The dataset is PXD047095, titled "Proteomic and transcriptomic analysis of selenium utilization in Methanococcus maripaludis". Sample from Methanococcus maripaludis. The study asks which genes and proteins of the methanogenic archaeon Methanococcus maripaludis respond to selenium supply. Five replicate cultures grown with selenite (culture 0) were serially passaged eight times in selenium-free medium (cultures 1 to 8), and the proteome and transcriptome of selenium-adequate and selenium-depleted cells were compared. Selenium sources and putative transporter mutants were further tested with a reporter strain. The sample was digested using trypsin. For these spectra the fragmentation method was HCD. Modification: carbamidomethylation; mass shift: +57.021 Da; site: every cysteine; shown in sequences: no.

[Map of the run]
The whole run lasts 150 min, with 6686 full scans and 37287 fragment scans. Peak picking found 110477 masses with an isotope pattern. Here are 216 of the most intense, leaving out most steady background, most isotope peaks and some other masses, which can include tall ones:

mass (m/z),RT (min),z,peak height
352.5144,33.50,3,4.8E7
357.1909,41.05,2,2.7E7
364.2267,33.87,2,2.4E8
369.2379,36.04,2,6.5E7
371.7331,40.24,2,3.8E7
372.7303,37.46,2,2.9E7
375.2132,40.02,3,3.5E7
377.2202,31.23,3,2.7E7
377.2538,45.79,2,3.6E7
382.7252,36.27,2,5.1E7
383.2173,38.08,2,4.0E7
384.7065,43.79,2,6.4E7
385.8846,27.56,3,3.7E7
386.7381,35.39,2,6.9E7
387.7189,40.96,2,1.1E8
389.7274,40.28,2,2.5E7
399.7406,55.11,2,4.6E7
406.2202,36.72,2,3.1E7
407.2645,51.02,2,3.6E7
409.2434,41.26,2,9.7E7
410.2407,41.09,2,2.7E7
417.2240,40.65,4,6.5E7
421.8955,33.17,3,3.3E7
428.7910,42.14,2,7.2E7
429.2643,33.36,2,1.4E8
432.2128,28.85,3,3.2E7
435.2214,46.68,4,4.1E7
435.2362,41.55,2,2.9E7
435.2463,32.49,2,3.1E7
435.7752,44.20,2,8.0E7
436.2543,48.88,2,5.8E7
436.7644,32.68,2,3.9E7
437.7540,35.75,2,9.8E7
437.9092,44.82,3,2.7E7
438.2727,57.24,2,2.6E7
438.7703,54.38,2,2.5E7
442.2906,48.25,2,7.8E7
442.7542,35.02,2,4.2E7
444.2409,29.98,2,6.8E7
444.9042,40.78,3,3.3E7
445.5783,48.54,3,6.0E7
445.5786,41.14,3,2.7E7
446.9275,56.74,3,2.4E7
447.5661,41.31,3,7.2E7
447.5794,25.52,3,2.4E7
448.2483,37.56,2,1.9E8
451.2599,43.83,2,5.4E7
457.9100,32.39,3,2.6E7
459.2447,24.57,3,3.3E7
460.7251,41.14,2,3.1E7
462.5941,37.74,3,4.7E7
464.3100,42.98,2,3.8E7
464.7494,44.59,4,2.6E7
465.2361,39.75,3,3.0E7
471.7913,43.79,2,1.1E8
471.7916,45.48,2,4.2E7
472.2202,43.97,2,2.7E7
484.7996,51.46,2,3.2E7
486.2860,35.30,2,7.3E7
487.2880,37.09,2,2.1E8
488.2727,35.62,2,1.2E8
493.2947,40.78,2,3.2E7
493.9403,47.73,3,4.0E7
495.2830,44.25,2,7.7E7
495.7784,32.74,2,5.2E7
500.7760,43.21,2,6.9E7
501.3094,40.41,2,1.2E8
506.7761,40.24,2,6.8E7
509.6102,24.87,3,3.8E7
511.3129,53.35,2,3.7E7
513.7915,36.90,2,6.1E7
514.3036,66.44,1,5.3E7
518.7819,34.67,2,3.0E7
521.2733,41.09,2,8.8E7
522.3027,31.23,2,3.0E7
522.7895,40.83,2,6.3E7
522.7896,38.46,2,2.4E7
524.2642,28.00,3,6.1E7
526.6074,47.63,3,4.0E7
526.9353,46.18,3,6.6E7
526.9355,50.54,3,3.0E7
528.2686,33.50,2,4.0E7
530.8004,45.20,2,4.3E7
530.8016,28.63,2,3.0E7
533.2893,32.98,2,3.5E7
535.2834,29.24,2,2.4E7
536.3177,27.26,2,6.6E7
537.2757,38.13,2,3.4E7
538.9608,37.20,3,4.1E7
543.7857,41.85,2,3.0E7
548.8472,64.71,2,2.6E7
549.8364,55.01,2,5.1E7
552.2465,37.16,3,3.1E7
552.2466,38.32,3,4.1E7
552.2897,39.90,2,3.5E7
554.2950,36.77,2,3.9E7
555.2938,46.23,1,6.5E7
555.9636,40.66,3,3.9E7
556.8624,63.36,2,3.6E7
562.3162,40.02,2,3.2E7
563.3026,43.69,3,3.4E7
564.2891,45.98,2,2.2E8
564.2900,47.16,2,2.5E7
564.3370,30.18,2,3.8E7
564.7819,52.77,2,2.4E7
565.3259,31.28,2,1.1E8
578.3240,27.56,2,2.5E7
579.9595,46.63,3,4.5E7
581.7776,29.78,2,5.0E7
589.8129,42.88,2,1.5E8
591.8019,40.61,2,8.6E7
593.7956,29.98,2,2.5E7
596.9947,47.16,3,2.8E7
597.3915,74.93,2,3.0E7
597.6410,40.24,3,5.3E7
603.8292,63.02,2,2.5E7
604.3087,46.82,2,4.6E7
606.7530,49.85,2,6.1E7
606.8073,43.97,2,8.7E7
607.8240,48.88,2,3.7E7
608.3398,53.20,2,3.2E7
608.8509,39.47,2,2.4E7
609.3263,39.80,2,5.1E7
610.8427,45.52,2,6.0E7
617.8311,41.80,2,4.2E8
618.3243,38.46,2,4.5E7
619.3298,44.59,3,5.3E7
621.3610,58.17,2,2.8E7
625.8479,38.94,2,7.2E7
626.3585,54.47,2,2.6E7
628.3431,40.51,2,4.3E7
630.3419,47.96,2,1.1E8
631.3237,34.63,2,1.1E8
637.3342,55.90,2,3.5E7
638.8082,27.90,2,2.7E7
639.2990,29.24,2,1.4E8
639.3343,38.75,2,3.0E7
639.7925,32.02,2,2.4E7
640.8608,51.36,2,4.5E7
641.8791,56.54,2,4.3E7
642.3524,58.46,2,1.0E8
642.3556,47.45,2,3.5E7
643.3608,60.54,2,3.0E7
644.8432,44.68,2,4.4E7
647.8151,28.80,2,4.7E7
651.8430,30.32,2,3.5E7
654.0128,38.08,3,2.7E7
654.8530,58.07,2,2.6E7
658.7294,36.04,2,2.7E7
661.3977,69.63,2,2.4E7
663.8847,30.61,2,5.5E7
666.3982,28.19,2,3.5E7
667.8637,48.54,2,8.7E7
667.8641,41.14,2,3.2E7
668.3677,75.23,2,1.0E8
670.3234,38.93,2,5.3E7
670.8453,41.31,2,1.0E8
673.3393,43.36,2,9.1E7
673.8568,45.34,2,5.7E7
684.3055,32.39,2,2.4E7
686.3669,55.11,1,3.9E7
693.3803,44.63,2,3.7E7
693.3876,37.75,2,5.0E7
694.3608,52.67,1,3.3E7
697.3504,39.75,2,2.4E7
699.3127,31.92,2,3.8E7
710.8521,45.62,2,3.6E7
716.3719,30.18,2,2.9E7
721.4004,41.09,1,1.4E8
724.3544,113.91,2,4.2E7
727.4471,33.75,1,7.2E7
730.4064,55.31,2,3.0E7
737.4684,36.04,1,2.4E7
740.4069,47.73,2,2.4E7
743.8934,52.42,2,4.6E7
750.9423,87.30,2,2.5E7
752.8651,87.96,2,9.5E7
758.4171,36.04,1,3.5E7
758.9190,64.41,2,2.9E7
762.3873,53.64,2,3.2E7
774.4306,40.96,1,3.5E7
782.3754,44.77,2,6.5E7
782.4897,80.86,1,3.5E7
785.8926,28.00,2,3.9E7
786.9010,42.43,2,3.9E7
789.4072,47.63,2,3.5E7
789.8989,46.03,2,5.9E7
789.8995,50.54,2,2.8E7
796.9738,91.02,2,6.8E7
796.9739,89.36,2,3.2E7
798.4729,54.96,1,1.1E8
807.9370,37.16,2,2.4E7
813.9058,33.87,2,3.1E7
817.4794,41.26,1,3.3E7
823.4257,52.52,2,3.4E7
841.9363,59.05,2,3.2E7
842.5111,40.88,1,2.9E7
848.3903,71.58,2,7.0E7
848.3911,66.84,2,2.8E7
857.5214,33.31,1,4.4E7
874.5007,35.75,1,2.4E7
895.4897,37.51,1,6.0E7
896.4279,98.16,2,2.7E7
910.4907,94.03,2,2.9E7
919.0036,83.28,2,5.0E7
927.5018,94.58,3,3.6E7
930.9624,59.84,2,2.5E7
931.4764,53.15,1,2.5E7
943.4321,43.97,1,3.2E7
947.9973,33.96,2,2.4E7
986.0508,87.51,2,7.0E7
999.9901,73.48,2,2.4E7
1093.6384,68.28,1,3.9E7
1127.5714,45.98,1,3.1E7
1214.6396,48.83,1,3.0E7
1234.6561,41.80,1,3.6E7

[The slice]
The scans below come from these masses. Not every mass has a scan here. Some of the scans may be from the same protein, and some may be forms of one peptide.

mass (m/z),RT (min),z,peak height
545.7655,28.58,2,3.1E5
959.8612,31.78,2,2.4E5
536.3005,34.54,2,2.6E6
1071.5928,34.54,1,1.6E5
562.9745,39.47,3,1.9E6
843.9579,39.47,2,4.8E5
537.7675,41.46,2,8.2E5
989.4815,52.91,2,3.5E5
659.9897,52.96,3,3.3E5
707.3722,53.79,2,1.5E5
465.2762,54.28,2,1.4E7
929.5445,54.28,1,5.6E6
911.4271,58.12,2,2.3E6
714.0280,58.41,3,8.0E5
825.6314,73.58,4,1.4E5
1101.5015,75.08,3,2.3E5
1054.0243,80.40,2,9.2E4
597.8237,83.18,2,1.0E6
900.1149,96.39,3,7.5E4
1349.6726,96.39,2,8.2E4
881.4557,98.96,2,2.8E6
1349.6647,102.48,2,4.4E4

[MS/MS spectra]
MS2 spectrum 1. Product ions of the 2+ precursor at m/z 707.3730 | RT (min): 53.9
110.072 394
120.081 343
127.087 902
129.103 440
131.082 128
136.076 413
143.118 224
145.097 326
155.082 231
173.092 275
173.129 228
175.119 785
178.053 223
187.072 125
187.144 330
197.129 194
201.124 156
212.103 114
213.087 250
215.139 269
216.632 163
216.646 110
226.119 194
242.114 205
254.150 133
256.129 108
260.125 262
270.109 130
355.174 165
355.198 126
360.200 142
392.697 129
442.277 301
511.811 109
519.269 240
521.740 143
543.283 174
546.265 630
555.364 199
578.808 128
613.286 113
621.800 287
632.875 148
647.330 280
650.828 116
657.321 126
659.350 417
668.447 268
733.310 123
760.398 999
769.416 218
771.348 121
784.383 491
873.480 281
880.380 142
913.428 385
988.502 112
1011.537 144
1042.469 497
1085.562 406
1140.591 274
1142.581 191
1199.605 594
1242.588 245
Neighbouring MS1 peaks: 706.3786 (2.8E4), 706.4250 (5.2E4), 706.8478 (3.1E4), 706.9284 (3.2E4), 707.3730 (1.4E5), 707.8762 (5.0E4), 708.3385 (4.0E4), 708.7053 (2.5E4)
Fragment matches:
  175.119 y1 +R
  360.200 y3 +AN
  546.265 y5 +GE
  659.350 y6 +L
  760.398 y7 +T
  873.480 y8 +L
  988.502 y9 +D
  1085.562 y10 +P
  543.283 y10^2+
  1142.581 y11 +G
  1199.605 y12 +G
  650.828 y13^2+ +T
  215.139 b2 +IT
  197.129 b2-18
  254.150 b3-18
  187.144 a2
  212.103 int GGP
  270.109 int GPD
ID: ITGGPDLTLGEANR [0.99]

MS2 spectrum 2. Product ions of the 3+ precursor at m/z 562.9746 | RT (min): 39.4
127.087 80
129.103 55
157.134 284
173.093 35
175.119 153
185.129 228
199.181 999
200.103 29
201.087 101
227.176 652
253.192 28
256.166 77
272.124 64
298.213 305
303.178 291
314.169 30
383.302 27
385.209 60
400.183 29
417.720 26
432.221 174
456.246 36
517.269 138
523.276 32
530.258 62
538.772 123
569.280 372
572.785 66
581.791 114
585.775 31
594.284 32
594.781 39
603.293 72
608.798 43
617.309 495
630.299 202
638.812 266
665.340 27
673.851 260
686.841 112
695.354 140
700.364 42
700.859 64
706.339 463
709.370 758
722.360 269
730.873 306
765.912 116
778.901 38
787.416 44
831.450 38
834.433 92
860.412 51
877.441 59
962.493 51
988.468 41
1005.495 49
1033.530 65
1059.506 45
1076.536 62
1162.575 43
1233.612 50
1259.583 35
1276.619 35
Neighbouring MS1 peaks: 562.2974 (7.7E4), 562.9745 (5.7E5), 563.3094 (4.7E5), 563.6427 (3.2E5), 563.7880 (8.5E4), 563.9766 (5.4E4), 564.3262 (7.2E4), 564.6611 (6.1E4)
Fragment matches: nothing assigned
ID: no confident match

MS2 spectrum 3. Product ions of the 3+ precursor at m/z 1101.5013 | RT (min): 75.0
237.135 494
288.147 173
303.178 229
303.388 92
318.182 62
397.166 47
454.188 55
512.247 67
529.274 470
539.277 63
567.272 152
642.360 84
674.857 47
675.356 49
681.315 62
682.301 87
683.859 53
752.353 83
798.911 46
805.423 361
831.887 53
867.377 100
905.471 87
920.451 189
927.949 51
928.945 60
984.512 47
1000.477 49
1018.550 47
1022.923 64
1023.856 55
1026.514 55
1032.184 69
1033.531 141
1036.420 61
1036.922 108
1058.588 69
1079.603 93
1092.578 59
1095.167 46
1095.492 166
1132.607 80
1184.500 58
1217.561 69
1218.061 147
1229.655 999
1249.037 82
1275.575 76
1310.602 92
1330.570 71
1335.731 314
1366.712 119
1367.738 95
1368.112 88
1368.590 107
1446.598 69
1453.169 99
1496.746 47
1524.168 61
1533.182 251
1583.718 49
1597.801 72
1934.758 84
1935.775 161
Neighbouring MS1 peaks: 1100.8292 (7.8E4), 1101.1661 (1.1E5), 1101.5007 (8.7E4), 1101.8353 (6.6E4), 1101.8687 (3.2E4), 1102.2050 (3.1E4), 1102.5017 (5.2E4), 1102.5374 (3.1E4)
Fragment matches:
  303.178 y2 +QR
  529.274 y4 +PE
  642.360 y5 +I
  805.423 y6 +Y
  920.451 y7 +D
  1033.531 y8 +I
  1132.607 y9 +V
  1229.655 y10 +P
  1366.712 y11 +H
  683.859 y11^2+
  798.911 y13^2+ +TE
  927.949 y15^2+ +EE
  1217.561 y20^2+
  1310.602 y22^2+ +AN[Deamidated]
  237.135 b2 +HV
  397.166 b3 +C
  454.188 b4 +G
  567.272 b5 +L
  681.315 b6 +N
  752.353 b7 +A
  867.377 b8 +N[Deamidated]
  1184.500 b11 +STE
  1446.598 b13 +FD
  1036.420 b18^2+
  512.247 y4-17
  674.857 y11-18^2+
  1524.168 y26-17^2+
  539.277 a5
  1095.167 parent-17^3+
  675.356 y11-18^2+ 13C
  1036.922 b18^2+ 13C
  1095.492 parent-17^3+ 13C
  1218.061 y20^2+ 13C
ID: HVCGLNAN[Deamidated]STEFDEETEHPVIDYIPEQR at M+2 [0.90]

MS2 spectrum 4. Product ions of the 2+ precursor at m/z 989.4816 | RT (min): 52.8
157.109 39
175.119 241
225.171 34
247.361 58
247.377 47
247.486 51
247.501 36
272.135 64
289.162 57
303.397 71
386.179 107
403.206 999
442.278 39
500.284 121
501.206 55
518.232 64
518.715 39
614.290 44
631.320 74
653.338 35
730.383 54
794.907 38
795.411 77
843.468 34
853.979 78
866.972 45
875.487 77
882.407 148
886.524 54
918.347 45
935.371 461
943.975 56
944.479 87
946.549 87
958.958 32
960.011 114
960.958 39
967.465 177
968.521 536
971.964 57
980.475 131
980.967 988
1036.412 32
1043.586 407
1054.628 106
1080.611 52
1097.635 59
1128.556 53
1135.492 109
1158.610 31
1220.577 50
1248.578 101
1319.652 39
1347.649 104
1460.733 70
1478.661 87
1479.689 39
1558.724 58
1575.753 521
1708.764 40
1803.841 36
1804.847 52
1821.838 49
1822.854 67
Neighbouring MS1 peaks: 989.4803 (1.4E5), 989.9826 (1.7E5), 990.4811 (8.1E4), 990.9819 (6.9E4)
Fragment matches:
  175.119 y1 +R
  289.162 y2 +N
  403.206 y3 +N
  518.232 y4 +D
  631.320 y5 +I
  730.383 y6 +V
  843.468 y7 +I
  1043.586 y9 +TV
  1158.610 y10 +D
  1478.661 y12 +CC
  1708.764 y14 +TE
  1821.838 y15 +L
  500.284 b4
  935.371 b7 +CCD
  1036.412 b8 +T
  518.715 b8^2+
  1135.492 b9 +V
  1248.578 b10 +I
  1347.649 b11 +V
  1460.733 b12 +I
  1575.753 b13 +D
  1803.841 b15 +NN
  157.109 y1-18
  272.135 y2-17
  386.179 y3-17
  501.206 y4-17
  614.290 y5-17
  1804.847 y15-17
  918.347 b7-17
  1558.724 b13-17
  1220.577 a10
  1319.652 a11
  980.475 parent-18^2+
  980.967 parent-17^2+
  1822.854 y15 13C
ID: RLTECCDTVIVIDNNR [0.99]

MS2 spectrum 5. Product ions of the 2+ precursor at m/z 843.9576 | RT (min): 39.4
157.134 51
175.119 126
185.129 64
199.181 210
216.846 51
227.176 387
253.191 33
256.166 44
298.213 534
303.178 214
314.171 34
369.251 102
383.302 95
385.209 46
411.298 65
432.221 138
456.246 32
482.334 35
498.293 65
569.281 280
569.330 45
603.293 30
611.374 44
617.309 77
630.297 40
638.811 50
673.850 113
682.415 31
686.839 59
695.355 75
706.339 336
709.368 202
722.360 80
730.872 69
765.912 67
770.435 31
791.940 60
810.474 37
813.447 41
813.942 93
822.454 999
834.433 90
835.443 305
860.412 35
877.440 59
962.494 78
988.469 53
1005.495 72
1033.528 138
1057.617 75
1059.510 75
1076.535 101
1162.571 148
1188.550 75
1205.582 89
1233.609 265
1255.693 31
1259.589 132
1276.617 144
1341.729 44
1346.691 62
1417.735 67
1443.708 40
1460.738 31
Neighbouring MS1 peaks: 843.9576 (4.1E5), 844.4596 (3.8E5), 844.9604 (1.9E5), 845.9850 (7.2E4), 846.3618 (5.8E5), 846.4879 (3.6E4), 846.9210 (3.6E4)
Fragment matches: nothing assigned
ID: no peptide assigned

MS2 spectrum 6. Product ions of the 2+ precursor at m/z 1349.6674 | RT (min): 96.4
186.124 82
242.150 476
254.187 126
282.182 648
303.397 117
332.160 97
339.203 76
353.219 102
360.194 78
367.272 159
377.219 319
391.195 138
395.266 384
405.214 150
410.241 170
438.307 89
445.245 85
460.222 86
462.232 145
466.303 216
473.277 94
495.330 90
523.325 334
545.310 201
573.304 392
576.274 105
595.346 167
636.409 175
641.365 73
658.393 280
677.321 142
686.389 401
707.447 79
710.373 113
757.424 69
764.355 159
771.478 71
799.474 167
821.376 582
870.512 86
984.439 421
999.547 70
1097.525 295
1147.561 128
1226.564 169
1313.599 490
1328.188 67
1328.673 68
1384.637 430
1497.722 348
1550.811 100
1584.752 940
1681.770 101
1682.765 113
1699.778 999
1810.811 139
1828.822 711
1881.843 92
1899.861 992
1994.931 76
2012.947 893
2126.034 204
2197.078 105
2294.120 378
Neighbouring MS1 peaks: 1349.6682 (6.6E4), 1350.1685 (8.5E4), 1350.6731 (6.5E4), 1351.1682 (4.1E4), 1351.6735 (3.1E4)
Fragment matches:
  391.195 y3 +SER
  462.232 y4 +A
  576.274 y5 +N
  677.321 y6 +T
  764.355 y7 +S
  821.376 y8 +G
  984.439 y9 +Y
  1097.525 y10 +L
  1226.564 y11 +E
  1313.599 y12 +S
  1384.637 y13 +A
  1497.722 y14 +L
  1584.752 y15 +S
  1699.778 y16 +N[Deamidated]
  1828.822 y17 +E
  1899.861 y18 +A
  2012.947 y19 +L
  2126.034 y20 +I
  2197.078 y21 +A
  2294.120 y22 +P
  1147.561 y22^2+
  242.150 b3 +LGA
  405.214 b4 +Y
  573.304 b6 +PA
  686.389 b7 +I
  799.474 b8 +L
  870.512 b9 +A
  999.547 b10 +E
  1681.770 y16-18
  1682.765 y16-17
  1810.811 y17-18
  1881.843 y18-18
  1994.931 y19-18
  377.219 a4
  545.310 a6
  658.393 a7
  771.478 a8
  282.182 int PAI
  332.160 int AYP
  395.266 int PAIL
  445.245 int YPAI
  466.303 int PAILA
  595.346 int PAILAE
ID: LGAYPAILAEN[Deamidated]SLASELYGSTNASER [0.99]

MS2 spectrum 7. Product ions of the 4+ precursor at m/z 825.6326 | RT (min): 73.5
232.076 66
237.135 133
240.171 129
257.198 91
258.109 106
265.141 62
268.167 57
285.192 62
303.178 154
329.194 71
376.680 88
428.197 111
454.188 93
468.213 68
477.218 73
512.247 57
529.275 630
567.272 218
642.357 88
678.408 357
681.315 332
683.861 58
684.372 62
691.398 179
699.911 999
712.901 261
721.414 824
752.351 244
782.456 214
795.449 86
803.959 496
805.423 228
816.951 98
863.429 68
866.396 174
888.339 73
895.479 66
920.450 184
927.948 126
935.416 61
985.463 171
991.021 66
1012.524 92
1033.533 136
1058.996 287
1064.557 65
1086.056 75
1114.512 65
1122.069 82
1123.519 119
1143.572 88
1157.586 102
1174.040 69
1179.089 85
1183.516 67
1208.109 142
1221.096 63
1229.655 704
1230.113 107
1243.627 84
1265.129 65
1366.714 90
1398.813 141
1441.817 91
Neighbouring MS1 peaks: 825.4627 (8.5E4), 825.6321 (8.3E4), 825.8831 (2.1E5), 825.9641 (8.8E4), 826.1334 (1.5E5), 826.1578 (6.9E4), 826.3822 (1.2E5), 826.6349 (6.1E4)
Fragment matches:
  303.178 y2 +QR
  529.275 y4 +PE
  265.141 y4^2+
  642.357 y5 +I
  805.423 y6 +Y
  920.450 y7 +D
  1033.533 y8 +I
  1229.655 y10 +PV
  1366.714 y11 +H
  683.861 y11^2+
  863.429 y14^2+ +ETE
  927.948 y15^2+ +E
  985.463 y16^2+ +D
  1058.996 y17^2+ +F
  1123.519 y18^2+ +E
  1174.040 y19^2+ +T
  237.135 b2 +HV
  454.188 b4 +CG
  567.272 b5 +L
  681.315 b6 +N
  752.351 b7 +A
  376.680 b7^2+
  866.396 b8 +N
  477.218 b9^2+ +S
  1183.516 b11 +TE
  512.247 y4-17
  1114.512 y18-18^2+
  935.416 b9-18
  468.213 b9-18^2+
  258.109 int EQ
ID: HVCGLNANSTEFDEETEHPVIDYIPEQR [0.99]

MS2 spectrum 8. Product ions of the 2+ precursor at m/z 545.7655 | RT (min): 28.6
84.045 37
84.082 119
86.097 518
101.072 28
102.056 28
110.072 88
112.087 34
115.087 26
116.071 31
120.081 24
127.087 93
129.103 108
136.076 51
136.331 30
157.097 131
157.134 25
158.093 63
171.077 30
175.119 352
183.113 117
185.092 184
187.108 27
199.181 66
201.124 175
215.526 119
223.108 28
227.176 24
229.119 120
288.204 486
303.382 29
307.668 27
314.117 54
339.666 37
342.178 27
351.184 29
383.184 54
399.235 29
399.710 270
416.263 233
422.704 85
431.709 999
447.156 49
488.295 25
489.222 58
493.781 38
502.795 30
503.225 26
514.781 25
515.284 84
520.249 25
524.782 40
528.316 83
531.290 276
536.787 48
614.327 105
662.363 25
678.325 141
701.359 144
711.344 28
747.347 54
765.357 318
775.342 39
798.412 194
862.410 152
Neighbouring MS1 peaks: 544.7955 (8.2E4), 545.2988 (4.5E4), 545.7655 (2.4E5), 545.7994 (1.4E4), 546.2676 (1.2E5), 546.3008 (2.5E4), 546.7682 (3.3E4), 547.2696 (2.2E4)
Fragment matches:
  175.119 y1 +R
  288.204 y2 +I
  416.263 y4 +GA
  531.290 y5 +D
  678.325 y6 +M[Oxidation]
  339.666 y6^2+
  765.357 y7 +S
  383.184 y7^2+
  862.410 y8 +P
  431.709 y8^2+
  489.222 y9^2+ +D
  229.119 b2 +LD
  158.093 y1-17
  399.235 y4-17
  614.327 y6-64
  307.668 y6-64^2+
  701.359 y7-64
  747.347 y7-18
  351.184 y7-64^2+
  798.412 y8-64
  399.710 y8-64^2+
  422.704 y8-18^2+
  201.124 a2
  157.097 int PS-28
  185.092 int PS
  447.156 int DPSM[Oxidation]
  86.097 immonium L/I
  112.087 immonium R-17
ID: LDPSM[Oxidation]DGAIR [0.99]

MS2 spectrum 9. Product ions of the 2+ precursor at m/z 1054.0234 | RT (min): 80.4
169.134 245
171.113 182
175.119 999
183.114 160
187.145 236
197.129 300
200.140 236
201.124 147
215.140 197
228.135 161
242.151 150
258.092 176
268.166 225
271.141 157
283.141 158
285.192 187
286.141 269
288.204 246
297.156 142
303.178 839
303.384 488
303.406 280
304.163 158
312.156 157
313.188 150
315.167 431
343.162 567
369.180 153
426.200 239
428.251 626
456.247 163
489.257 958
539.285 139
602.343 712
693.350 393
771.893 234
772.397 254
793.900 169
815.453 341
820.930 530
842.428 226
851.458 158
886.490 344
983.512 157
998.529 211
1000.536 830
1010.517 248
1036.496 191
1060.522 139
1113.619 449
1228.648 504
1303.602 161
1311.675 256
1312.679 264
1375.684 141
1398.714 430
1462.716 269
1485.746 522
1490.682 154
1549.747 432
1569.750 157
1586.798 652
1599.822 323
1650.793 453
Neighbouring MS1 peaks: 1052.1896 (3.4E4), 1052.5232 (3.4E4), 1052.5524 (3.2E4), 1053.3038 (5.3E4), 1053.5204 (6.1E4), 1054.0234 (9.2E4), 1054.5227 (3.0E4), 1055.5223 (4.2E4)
Fragment matches:
  175.119 y1 +R
  303.178 y3 +GA
  489.257 y4 +W
  602.343 y5 +I
  815.453 y7 +NV
  886.490 y8 +A
  1000.536 y9 +N
  1113.619 y10 +I
  1228.648 y11 +D
  1375.684 y12 +M[Oxidation]
  1462.716 y13 +S
  1549.747 y14 +S
  1650.793 y15 +T
  171.113 b2 +IG
  286.141 b3 +D
  343.162 b4 +G
  456.247 b5 +I
  983.512 y9-17
  1398.714 y13-64
  1485.746 y14-64
  1586.798 y15-64
  539.285 b6-18
  315.167 a4
  428.251 a5
  187.145 int IT-28
  197.129 int IT-18
  200.140 int IN-28
  215.140 int IT
  228.135 int IN
ID: IGDGITSSM[Oxidation]DINANVIWGAR at M+1 [0.99]

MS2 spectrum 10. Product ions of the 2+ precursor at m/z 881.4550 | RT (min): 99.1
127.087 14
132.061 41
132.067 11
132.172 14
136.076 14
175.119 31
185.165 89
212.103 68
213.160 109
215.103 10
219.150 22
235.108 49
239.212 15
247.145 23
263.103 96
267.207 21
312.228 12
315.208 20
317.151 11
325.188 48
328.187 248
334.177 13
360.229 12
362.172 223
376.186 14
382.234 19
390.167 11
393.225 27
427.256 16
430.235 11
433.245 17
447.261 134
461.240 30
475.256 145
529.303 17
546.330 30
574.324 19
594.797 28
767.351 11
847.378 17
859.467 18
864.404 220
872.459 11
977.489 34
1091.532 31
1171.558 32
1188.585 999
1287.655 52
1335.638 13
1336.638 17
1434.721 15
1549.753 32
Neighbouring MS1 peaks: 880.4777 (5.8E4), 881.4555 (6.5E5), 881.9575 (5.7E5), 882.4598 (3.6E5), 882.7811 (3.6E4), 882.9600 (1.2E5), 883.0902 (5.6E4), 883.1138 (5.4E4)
Fragment matches:
  175.119 y1 +R
  393.225 y3 +AF
  767.351 y6 +MNE
  864.404 y7 +P
  977.489 y8 +L
  1091.532 y9 +N
  1188.585 y10 +P
  594.797 y10^2+
  1287.655 y11 +V
  1434.721 y12 +F
  1549.753 y13 +D
  213.160 b2 +LV
  328.187 b3 +D
  475.256 b4 +F
  574.324 b5 +V
  847.378 y7-17
  1171.558 y10-17
  185.165 a2
  447.261 a4
  546.330 a5
  212.103 int PN
  215.103 int VD
  219.150 int FV-28
  235.108 int DF-28
  247.145 int FV
  263.103 int DF
  325.188 int PNL
  362.172 int VDF
  461.240 int VDFV
ID: LVDFVPNLPMNEAFR [0.99]

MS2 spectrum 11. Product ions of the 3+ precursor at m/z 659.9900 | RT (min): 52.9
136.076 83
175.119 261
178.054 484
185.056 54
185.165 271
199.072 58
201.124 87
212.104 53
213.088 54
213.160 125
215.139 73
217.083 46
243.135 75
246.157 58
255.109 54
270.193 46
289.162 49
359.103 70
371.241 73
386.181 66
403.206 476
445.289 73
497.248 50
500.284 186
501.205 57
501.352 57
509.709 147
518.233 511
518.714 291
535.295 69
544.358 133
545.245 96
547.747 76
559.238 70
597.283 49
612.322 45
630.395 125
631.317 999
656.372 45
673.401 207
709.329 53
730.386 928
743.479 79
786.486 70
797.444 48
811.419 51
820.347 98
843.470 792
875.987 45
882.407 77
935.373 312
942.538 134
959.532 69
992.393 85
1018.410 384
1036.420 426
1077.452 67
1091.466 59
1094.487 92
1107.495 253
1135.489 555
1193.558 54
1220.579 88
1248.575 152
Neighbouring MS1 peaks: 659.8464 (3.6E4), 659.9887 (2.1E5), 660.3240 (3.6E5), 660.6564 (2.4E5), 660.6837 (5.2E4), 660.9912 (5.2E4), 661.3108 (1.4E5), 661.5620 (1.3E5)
Same neutral mass as scan 4, at another charge and at about the same time. Shared peaks include that scan's b10, y1, y2, y3, y4, y5, y6 and y7.
Fragment matches:
  175.119 y1 +R
  289.162 y2 +N
  403.206 y3 +N
  518.233 y4 +D
  631.317 y5 +I
  730.386 y6 +V
  843.470 y7 +I
  942.538 y8 +V
  270.193 b2 +RL
  371.241 b3 +T
  500.284 b4 +E
  820.347 b6 +CC
  935.373 b7 +D
  1036.420 b8 +T
  518.714 b8^2+
  1135.489 b9 +V
  1248.575 b10 +I
  386.181 y3-17
  501.205 y4-17
  1018.410 b8-18
  509.709 b8-18^2+
  559.238 b9-18^2+
  1107.495 a9
  1220.579 a10
  185.165 int VI-28
  199.072 int DT-18
  201.124 int TV
  213.160 int VI
  215.139 int LT
  217.083 int DT
ID: RLTECCDTVIVIDNNR [0.99]

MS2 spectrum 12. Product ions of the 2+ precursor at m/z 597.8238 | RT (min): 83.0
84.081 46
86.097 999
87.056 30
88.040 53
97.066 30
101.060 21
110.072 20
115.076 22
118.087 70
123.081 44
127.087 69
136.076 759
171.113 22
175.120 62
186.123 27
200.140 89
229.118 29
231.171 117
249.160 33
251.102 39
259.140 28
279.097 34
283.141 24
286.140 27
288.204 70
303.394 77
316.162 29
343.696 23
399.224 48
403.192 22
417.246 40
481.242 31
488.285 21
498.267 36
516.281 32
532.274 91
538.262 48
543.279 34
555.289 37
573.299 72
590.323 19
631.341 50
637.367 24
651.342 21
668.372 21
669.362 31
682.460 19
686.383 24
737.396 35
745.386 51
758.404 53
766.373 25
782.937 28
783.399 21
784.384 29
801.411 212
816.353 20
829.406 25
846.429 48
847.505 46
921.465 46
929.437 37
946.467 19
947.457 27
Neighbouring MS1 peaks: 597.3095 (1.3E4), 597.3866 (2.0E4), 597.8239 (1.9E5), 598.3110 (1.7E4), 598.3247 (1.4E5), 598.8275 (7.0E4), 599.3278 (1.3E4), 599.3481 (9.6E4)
Fragment matches:
  118.087 y1 +V
  231.171 y2 +I
  259.140 b2 +SK[Carbamyl]
  316.162 b3 +G
  403.192 b4 +S
  516.281 b5 +L
  573.299 b6 +G
  686.383 b7 +I
  343.696 b7^2+
  801.411 b8 +D
  498.267 b5-18
  555.289 b6-18
  668.372 b7-18
  669.362 b7-17
  783.399 b8-18
  784.384 b8-17
  946.467 b9-18
  947.457 b9-17
  488.285 a5
  171.113 int LG
  229.118 int ID
  251.102 int DY-28
  279.097 int DY
  286.140 int GID
  399.224 int LGID
  86.097 immonium L/I
  88.040 immonium D
  136.076 immonium Y
ID: SK[Carbamyl]GSLGIDYIV [0.45]; or [Carbamyl]-SKGSLGIDYIV [0.40]; or none of these [0.15]

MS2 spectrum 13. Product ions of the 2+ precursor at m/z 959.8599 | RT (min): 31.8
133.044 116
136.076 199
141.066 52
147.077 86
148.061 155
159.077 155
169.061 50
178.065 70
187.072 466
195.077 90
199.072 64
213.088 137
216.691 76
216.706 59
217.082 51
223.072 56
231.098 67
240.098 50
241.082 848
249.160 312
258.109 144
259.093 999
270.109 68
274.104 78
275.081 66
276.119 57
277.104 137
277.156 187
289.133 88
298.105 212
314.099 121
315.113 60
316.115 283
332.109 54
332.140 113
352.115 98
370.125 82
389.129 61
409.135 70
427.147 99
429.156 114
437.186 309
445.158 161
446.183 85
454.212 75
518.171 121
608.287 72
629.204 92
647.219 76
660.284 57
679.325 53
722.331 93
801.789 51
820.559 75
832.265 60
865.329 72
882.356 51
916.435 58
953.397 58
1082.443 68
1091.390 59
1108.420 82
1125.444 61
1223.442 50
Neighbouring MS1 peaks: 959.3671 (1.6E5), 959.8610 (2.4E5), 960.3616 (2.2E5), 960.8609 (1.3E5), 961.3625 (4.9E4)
Fragment matches:
  148.061 y1 +E
  277.104 y2 +E
  277.156 b2 +YI
  437.186 b3 +C
  608.287 b4 +K[Carbamyl]
  722.331 b5 +N
  882.356 b6 +C
  1125.444 b8 +NE
  259.093 y2-18
  445.158 y4-18
  865.329 b6-17
  1108.420 b8-17
  1223.442 b9-17
  249.160 a2
  274.104 int SEG
  298.105 int EGE-18
  314.099 int EDS-18
  316.115 int EGE
  332.109 int EDS
  389.129 int DSEG
  446.183 int CK[Carbamyl]N
  518.171 int NCNE
  133.044 immonium C(cam)
  136.076 immonium Y
ID: YICK[Carbamyl]NCNEDSEGEEE [0.90]

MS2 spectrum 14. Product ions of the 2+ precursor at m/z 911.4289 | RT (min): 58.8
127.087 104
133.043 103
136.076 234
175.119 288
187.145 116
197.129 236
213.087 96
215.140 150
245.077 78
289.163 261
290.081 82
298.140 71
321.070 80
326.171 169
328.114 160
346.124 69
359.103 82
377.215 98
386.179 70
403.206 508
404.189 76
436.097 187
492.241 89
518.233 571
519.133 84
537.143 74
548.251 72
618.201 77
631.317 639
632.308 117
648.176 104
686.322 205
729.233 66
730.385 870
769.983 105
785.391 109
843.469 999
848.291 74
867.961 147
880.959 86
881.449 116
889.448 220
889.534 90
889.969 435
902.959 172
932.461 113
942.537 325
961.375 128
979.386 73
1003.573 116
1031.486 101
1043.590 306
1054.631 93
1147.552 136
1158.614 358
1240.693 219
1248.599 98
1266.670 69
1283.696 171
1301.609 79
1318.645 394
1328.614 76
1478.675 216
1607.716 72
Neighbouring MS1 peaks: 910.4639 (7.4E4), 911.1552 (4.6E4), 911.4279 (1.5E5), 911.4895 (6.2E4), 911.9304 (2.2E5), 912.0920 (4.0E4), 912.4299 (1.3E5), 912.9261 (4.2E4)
Compared with scan 11, this peptide measures about 156.10 Da lighter. Recurring here: scan 11's y1, y2, y3, y4, y5, y6, y7 and y8. Shifted by that mass: scan 11's b3 to 215.140 (b2 here), b9 to 979.386 (b8 here).
Fragment matches:
  175.119 y1 +R
  289.163 y2 +N
  403.206 y3 +N
  518.233 y4 +D
  631.317 y5 +I
  730.385 y6 +V
  843.469 y7 +I
  942.537 y8 +V
  1043.590 y9 +T
  1158.614 y10 +D
  1318.645 y11 +C
  1478.675 y12 +C
  1607.716 y13 +E
  215.140 b2 +LT
  979.386 b8
  386.179 y3-17
  1301.609 y11-17
  197.129 b2-18
  326.171 b3-18
  961.375 b8-18
  187.145 a2
  290.081 int EC
  321.070 int CC
  436.097 int CCD
  537.143 int CCDT
  133.043 immonium C(cam)
ID: LTECCDTVIVIDNNR [0.99]

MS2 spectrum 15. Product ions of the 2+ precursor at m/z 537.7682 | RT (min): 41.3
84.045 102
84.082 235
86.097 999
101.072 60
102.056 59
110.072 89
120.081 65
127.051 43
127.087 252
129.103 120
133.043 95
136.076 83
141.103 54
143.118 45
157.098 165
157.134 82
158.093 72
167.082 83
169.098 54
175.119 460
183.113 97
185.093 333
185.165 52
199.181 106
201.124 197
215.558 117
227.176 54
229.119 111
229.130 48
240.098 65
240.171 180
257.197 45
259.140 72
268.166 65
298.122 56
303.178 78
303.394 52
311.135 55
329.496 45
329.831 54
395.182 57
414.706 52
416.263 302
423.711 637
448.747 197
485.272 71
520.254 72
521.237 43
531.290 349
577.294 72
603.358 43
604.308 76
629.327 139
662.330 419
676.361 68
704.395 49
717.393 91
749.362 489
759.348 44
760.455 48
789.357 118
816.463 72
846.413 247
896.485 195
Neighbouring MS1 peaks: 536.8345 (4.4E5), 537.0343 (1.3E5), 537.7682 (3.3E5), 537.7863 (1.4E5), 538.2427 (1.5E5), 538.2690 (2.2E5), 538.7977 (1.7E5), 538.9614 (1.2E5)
Against scan 8, this peptide measures about 15.99 Da lighter. The peaks in common include that scan's b2, y1, y4 and y5. Shifted by that mass, divided by the ion's charge: scan 8's y6 to 662.330, y7 to 749.362, y8 to 846.413, y8^2+ to 423.711.
Fragment matches:
  175.119 y1 +R
  416.263 y4 +GAI
  531.290 y5 +D
  662.330 y6 +M
  749.362 y7 +S
  846.413 y8 +P
  423.711 y8^2+
  229.119 b2 +LD
  158.093 y1-17
  414.706 y8-18^2+
  201.124 a2
  157.098 int PS-28
  167.082 int PS-18
  185.093 int PS
  86.097 immonium L/I
ID: LDPSMDGAIR [0.99]

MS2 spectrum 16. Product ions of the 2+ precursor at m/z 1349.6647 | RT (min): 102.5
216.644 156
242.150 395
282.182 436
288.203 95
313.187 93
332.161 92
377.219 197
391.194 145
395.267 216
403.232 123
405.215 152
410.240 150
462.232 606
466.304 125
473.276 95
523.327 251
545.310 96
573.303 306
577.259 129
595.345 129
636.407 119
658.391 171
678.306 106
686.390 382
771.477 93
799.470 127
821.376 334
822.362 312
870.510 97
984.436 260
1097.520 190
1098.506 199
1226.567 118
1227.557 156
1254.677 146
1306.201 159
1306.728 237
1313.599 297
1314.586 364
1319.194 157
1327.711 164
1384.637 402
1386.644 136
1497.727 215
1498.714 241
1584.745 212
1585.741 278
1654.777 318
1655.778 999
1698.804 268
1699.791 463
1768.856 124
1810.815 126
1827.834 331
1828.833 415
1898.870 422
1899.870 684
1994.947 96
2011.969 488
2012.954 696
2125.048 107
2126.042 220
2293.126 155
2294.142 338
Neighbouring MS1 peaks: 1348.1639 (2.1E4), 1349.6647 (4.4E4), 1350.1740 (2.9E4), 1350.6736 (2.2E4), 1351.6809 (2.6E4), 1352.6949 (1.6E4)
Same precursor as scan 6, but 6 min later. Shared peaks include that scan's y14, y15, y16, y17, y18, y19, y20 and y22.
Fragment matches:
  391.194 y3 +SER
  462.232 y4 +A
  821.376 y8
  984.436 y9 +Y
  1097.520 y10 +L
  1226.567 y11 +E
  1313.599 y12 +S
  1384.637 y13 +A
  1497.727 y14 +L
  1584.745 y15 +S
  1699.791 y16 +N[Deamidated]
  1828.833 y17 +E
  1899.870 y18 +A
  2012.954 y19 +L
  2126.042 y20 +I
  2294.142 y22 +PA
  242.150 b3 +LGA
  405.215 b4 +Y
  573.303 b6 +PA
  686.390 b7 +I
  799.470 b8 +L
  870.510 b9 +A
  1810.815 y17-18
  1994.947 y19-18
  377.219 a4
  545.310 a6
  658.391 a7
  771.477 a8
  282.182 int PAI
  332.161 int AYP
  395.267 int PAIL
  466.304 int PAILA
  595.345 int PAILAE
  1585.741 y15 13C
ID: LGAYPAILAEN[Deamidated]SLASELYGSTNASER [0.70]; or LGAYPAILAENSLASELYGSTN[Deamidated]ASER [0.15]; or LGAYPAILAENSLASELYGSTNASER at M+1 [0.10]

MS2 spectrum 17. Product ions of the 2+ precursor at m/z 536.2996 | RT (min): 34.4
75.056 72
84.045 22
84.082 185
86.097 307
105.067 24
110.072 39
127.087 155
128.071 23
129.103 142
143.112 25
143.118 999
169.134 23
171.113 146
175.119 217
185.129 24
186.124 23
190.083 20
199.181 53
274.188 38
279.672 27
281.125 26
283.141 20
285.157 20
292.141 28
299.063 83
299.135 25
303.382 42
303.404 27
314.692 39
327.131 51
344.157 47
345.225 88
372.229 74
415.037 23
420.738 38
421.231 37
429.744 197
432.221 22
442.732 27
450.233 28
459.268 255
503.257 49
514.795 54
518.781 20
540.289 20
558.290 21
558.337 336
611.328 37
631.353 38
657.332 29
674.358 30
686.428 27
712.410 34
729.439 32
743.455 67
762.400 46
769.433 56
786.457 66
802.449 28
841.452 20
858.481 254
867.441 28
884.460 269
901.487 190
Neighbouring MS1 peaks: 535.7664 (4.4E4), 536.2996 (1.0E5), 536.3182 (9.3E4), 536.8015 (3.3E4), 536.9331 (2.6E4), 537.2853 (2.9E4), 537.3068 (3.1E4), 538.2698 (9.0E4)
Fragment matches:
  175.119 y1 +R
  274.188 y2 +V
  345.225 y3 +A
  459.268 y4 +N
  558.337 y5 +V
  279.672 y5^2+
  729.439 y6 +K[Carbamyl]
  786.457 y7 +G
  901.487 y8 +D
  171.113 b2 +GI
  712.410 y6-17
  769.433 y7-17
  884.460 y8-17
  442.732 y8-17^2+
  143.118 a2
  285.157 int VNA
  344.157 int DGK[Carbamyl]
  86.097 immonium L/I
ID: GIDGK[Carbamyl]VNAVR [0.85]; or none of these [0.15]

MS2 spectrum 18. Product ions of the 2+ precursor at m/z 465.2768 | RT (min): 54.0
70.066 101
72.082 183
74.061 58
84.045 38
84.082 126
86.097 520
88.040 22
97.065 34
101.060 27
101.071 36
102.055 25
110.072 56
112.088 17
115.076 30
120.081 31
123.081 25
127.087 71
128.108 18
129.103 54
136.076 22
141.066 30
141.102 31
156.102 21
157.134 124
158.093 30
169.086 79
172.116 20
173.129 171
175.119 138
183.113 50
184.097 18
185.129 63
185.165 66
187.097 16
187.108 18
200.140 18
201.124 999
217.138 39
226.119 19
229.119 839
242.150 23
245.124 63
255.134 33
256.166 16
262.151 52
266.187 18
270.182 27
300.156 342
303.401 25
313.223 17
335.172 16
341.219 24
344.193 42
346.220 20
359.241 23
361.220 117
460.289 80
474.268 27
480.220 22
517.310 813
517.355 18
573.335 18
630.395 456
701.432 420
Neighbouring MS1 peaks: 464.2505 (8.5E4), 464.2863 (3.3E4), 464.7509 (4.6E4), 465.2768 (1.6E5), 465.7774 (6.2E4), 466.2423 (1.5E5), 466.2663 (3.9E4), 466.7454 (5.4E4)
Fragment matches:
  175.119 y1 +R
  262.151 y2 +S
  361.220 y3 +V
  460.289 y4 +V
  517.310 y5 +G
  630.395 y6 +L
  701.432 y7 +A
  229.119 b2 +DL
  300.156 b3 +A
  158.093 y1-17
  245.124 y2-17
  344.193 y3-17
  88.040 a1
  201.124 a2
  157.134 int LA-28
  185.129 int LA
  187.108 int VS
  242.150 int ALG
  256.166 int GVV
  270.182 int LGV
  341.219 int ALGV
  72.082 immonium V
  86.097 immonium L/I
  112.088 immonium R-17
ID: DLALGVVSR [0.99]

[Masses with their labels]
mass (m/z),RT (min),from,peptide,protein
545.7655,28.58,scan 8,LDPSM[Oxidation]DGAIR,Cell division protein FtsZ (A0A2L1CBH9)
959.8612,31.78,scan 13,YICK[Carbamyl]NCNEDSEGEEE,CBS domain-containing protein (A0A7J9RZW4)
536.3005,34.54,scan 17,GIDGK[Carbamyl]VNAVR,pyrG
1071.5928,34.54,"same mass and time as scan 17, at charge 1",GIDGK[Carbamyl]VNAVR,pyrG
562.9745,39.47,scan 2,unassigned,-
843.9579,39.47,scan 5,unassigned,-
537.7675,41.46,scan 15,LDPSMDGAIR,Cell division protein FtsZ (A0A2L1CBH9)
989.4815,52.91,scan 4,RLTECCDTVIVIDNNR,Cell division protein FtsZ (A0A2L1CBH9)
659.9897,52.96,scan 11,RLTECCDTVIVIDNNR,Cell division protein FtsZ (A0A2L1CBH9)
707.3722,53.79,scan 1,ITGGPDLTLGEANR,Cell division protein FtsZ (A0A2L1CBH9)
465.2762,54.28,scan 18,DLALGVVSR,CBS domain-containing protein (A0A7J9RZW4)
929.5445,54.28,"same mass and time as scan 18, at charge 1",DLALGVVSR,CBS domain-containing protein (A0A7J9RZW4)
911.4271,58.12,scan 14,LTECCDTVIVIDNNR,Cell division protein FtsZ (A0A2L1CBH9)
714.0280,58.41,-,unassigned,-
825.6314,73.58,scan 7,HVCGLNANSTEFDEETEHPVIDYIPEQR,pyrG
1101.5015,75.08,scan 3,HVCGLNAN[Deamidated]STEFDEETEHPVIDYIPEQR at M+2,pyrG
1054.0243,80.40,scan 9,IGDGITSSM[Oxidation]DINANVIWGAR at M+1,Cell division protein FtsZ (A0A2L1CBH9)
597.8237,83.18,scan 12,SK[Carbamyl]GSLGIDYIV (site uncertain),Cell division protein FtsZ (A0A2L1CBH9)
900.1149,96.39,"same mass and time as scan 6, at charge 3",LGAYPAILAEN[Deamidated]SLASELYGSTNASER,pyrG
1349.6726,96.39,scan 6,LGAYPAILAEN[Deamidated]SLASELYGSTNASER,pyrG
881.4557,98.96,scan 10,LVDFVPNLPMNEAFR,Cell division protein FtsZ (A0A2L1CBH9)
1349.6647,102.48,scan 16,LGAYPAILAEN[Deamidated]SLASELYGSTNASER (modification uncertain),pyrG

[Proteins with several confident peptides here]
- Scans 1, 4, 8, 9, 10, 11, 12, 14 and 15: 7 peptides of Cell division protein FtsZ (ftsZ_1, A0A2L1CBH9). These scans cover residues 168-198, 281-324 and 355-365 of its 365 residues.
- Scans 3, 6, 7, 16 and 17: 3 peptides of CTP synthase (pyrG, A0A7J9S9B2). These scans cover residues 362-371, 397-424 and 435-460 of its 533 residues.
- Scans 13 and 18: 2 peptides of CBS domain-containing protein (HNP93_000480, A0A7J9RZW4). These scans cover residues 56-64 and 172-186 of its 186 residues.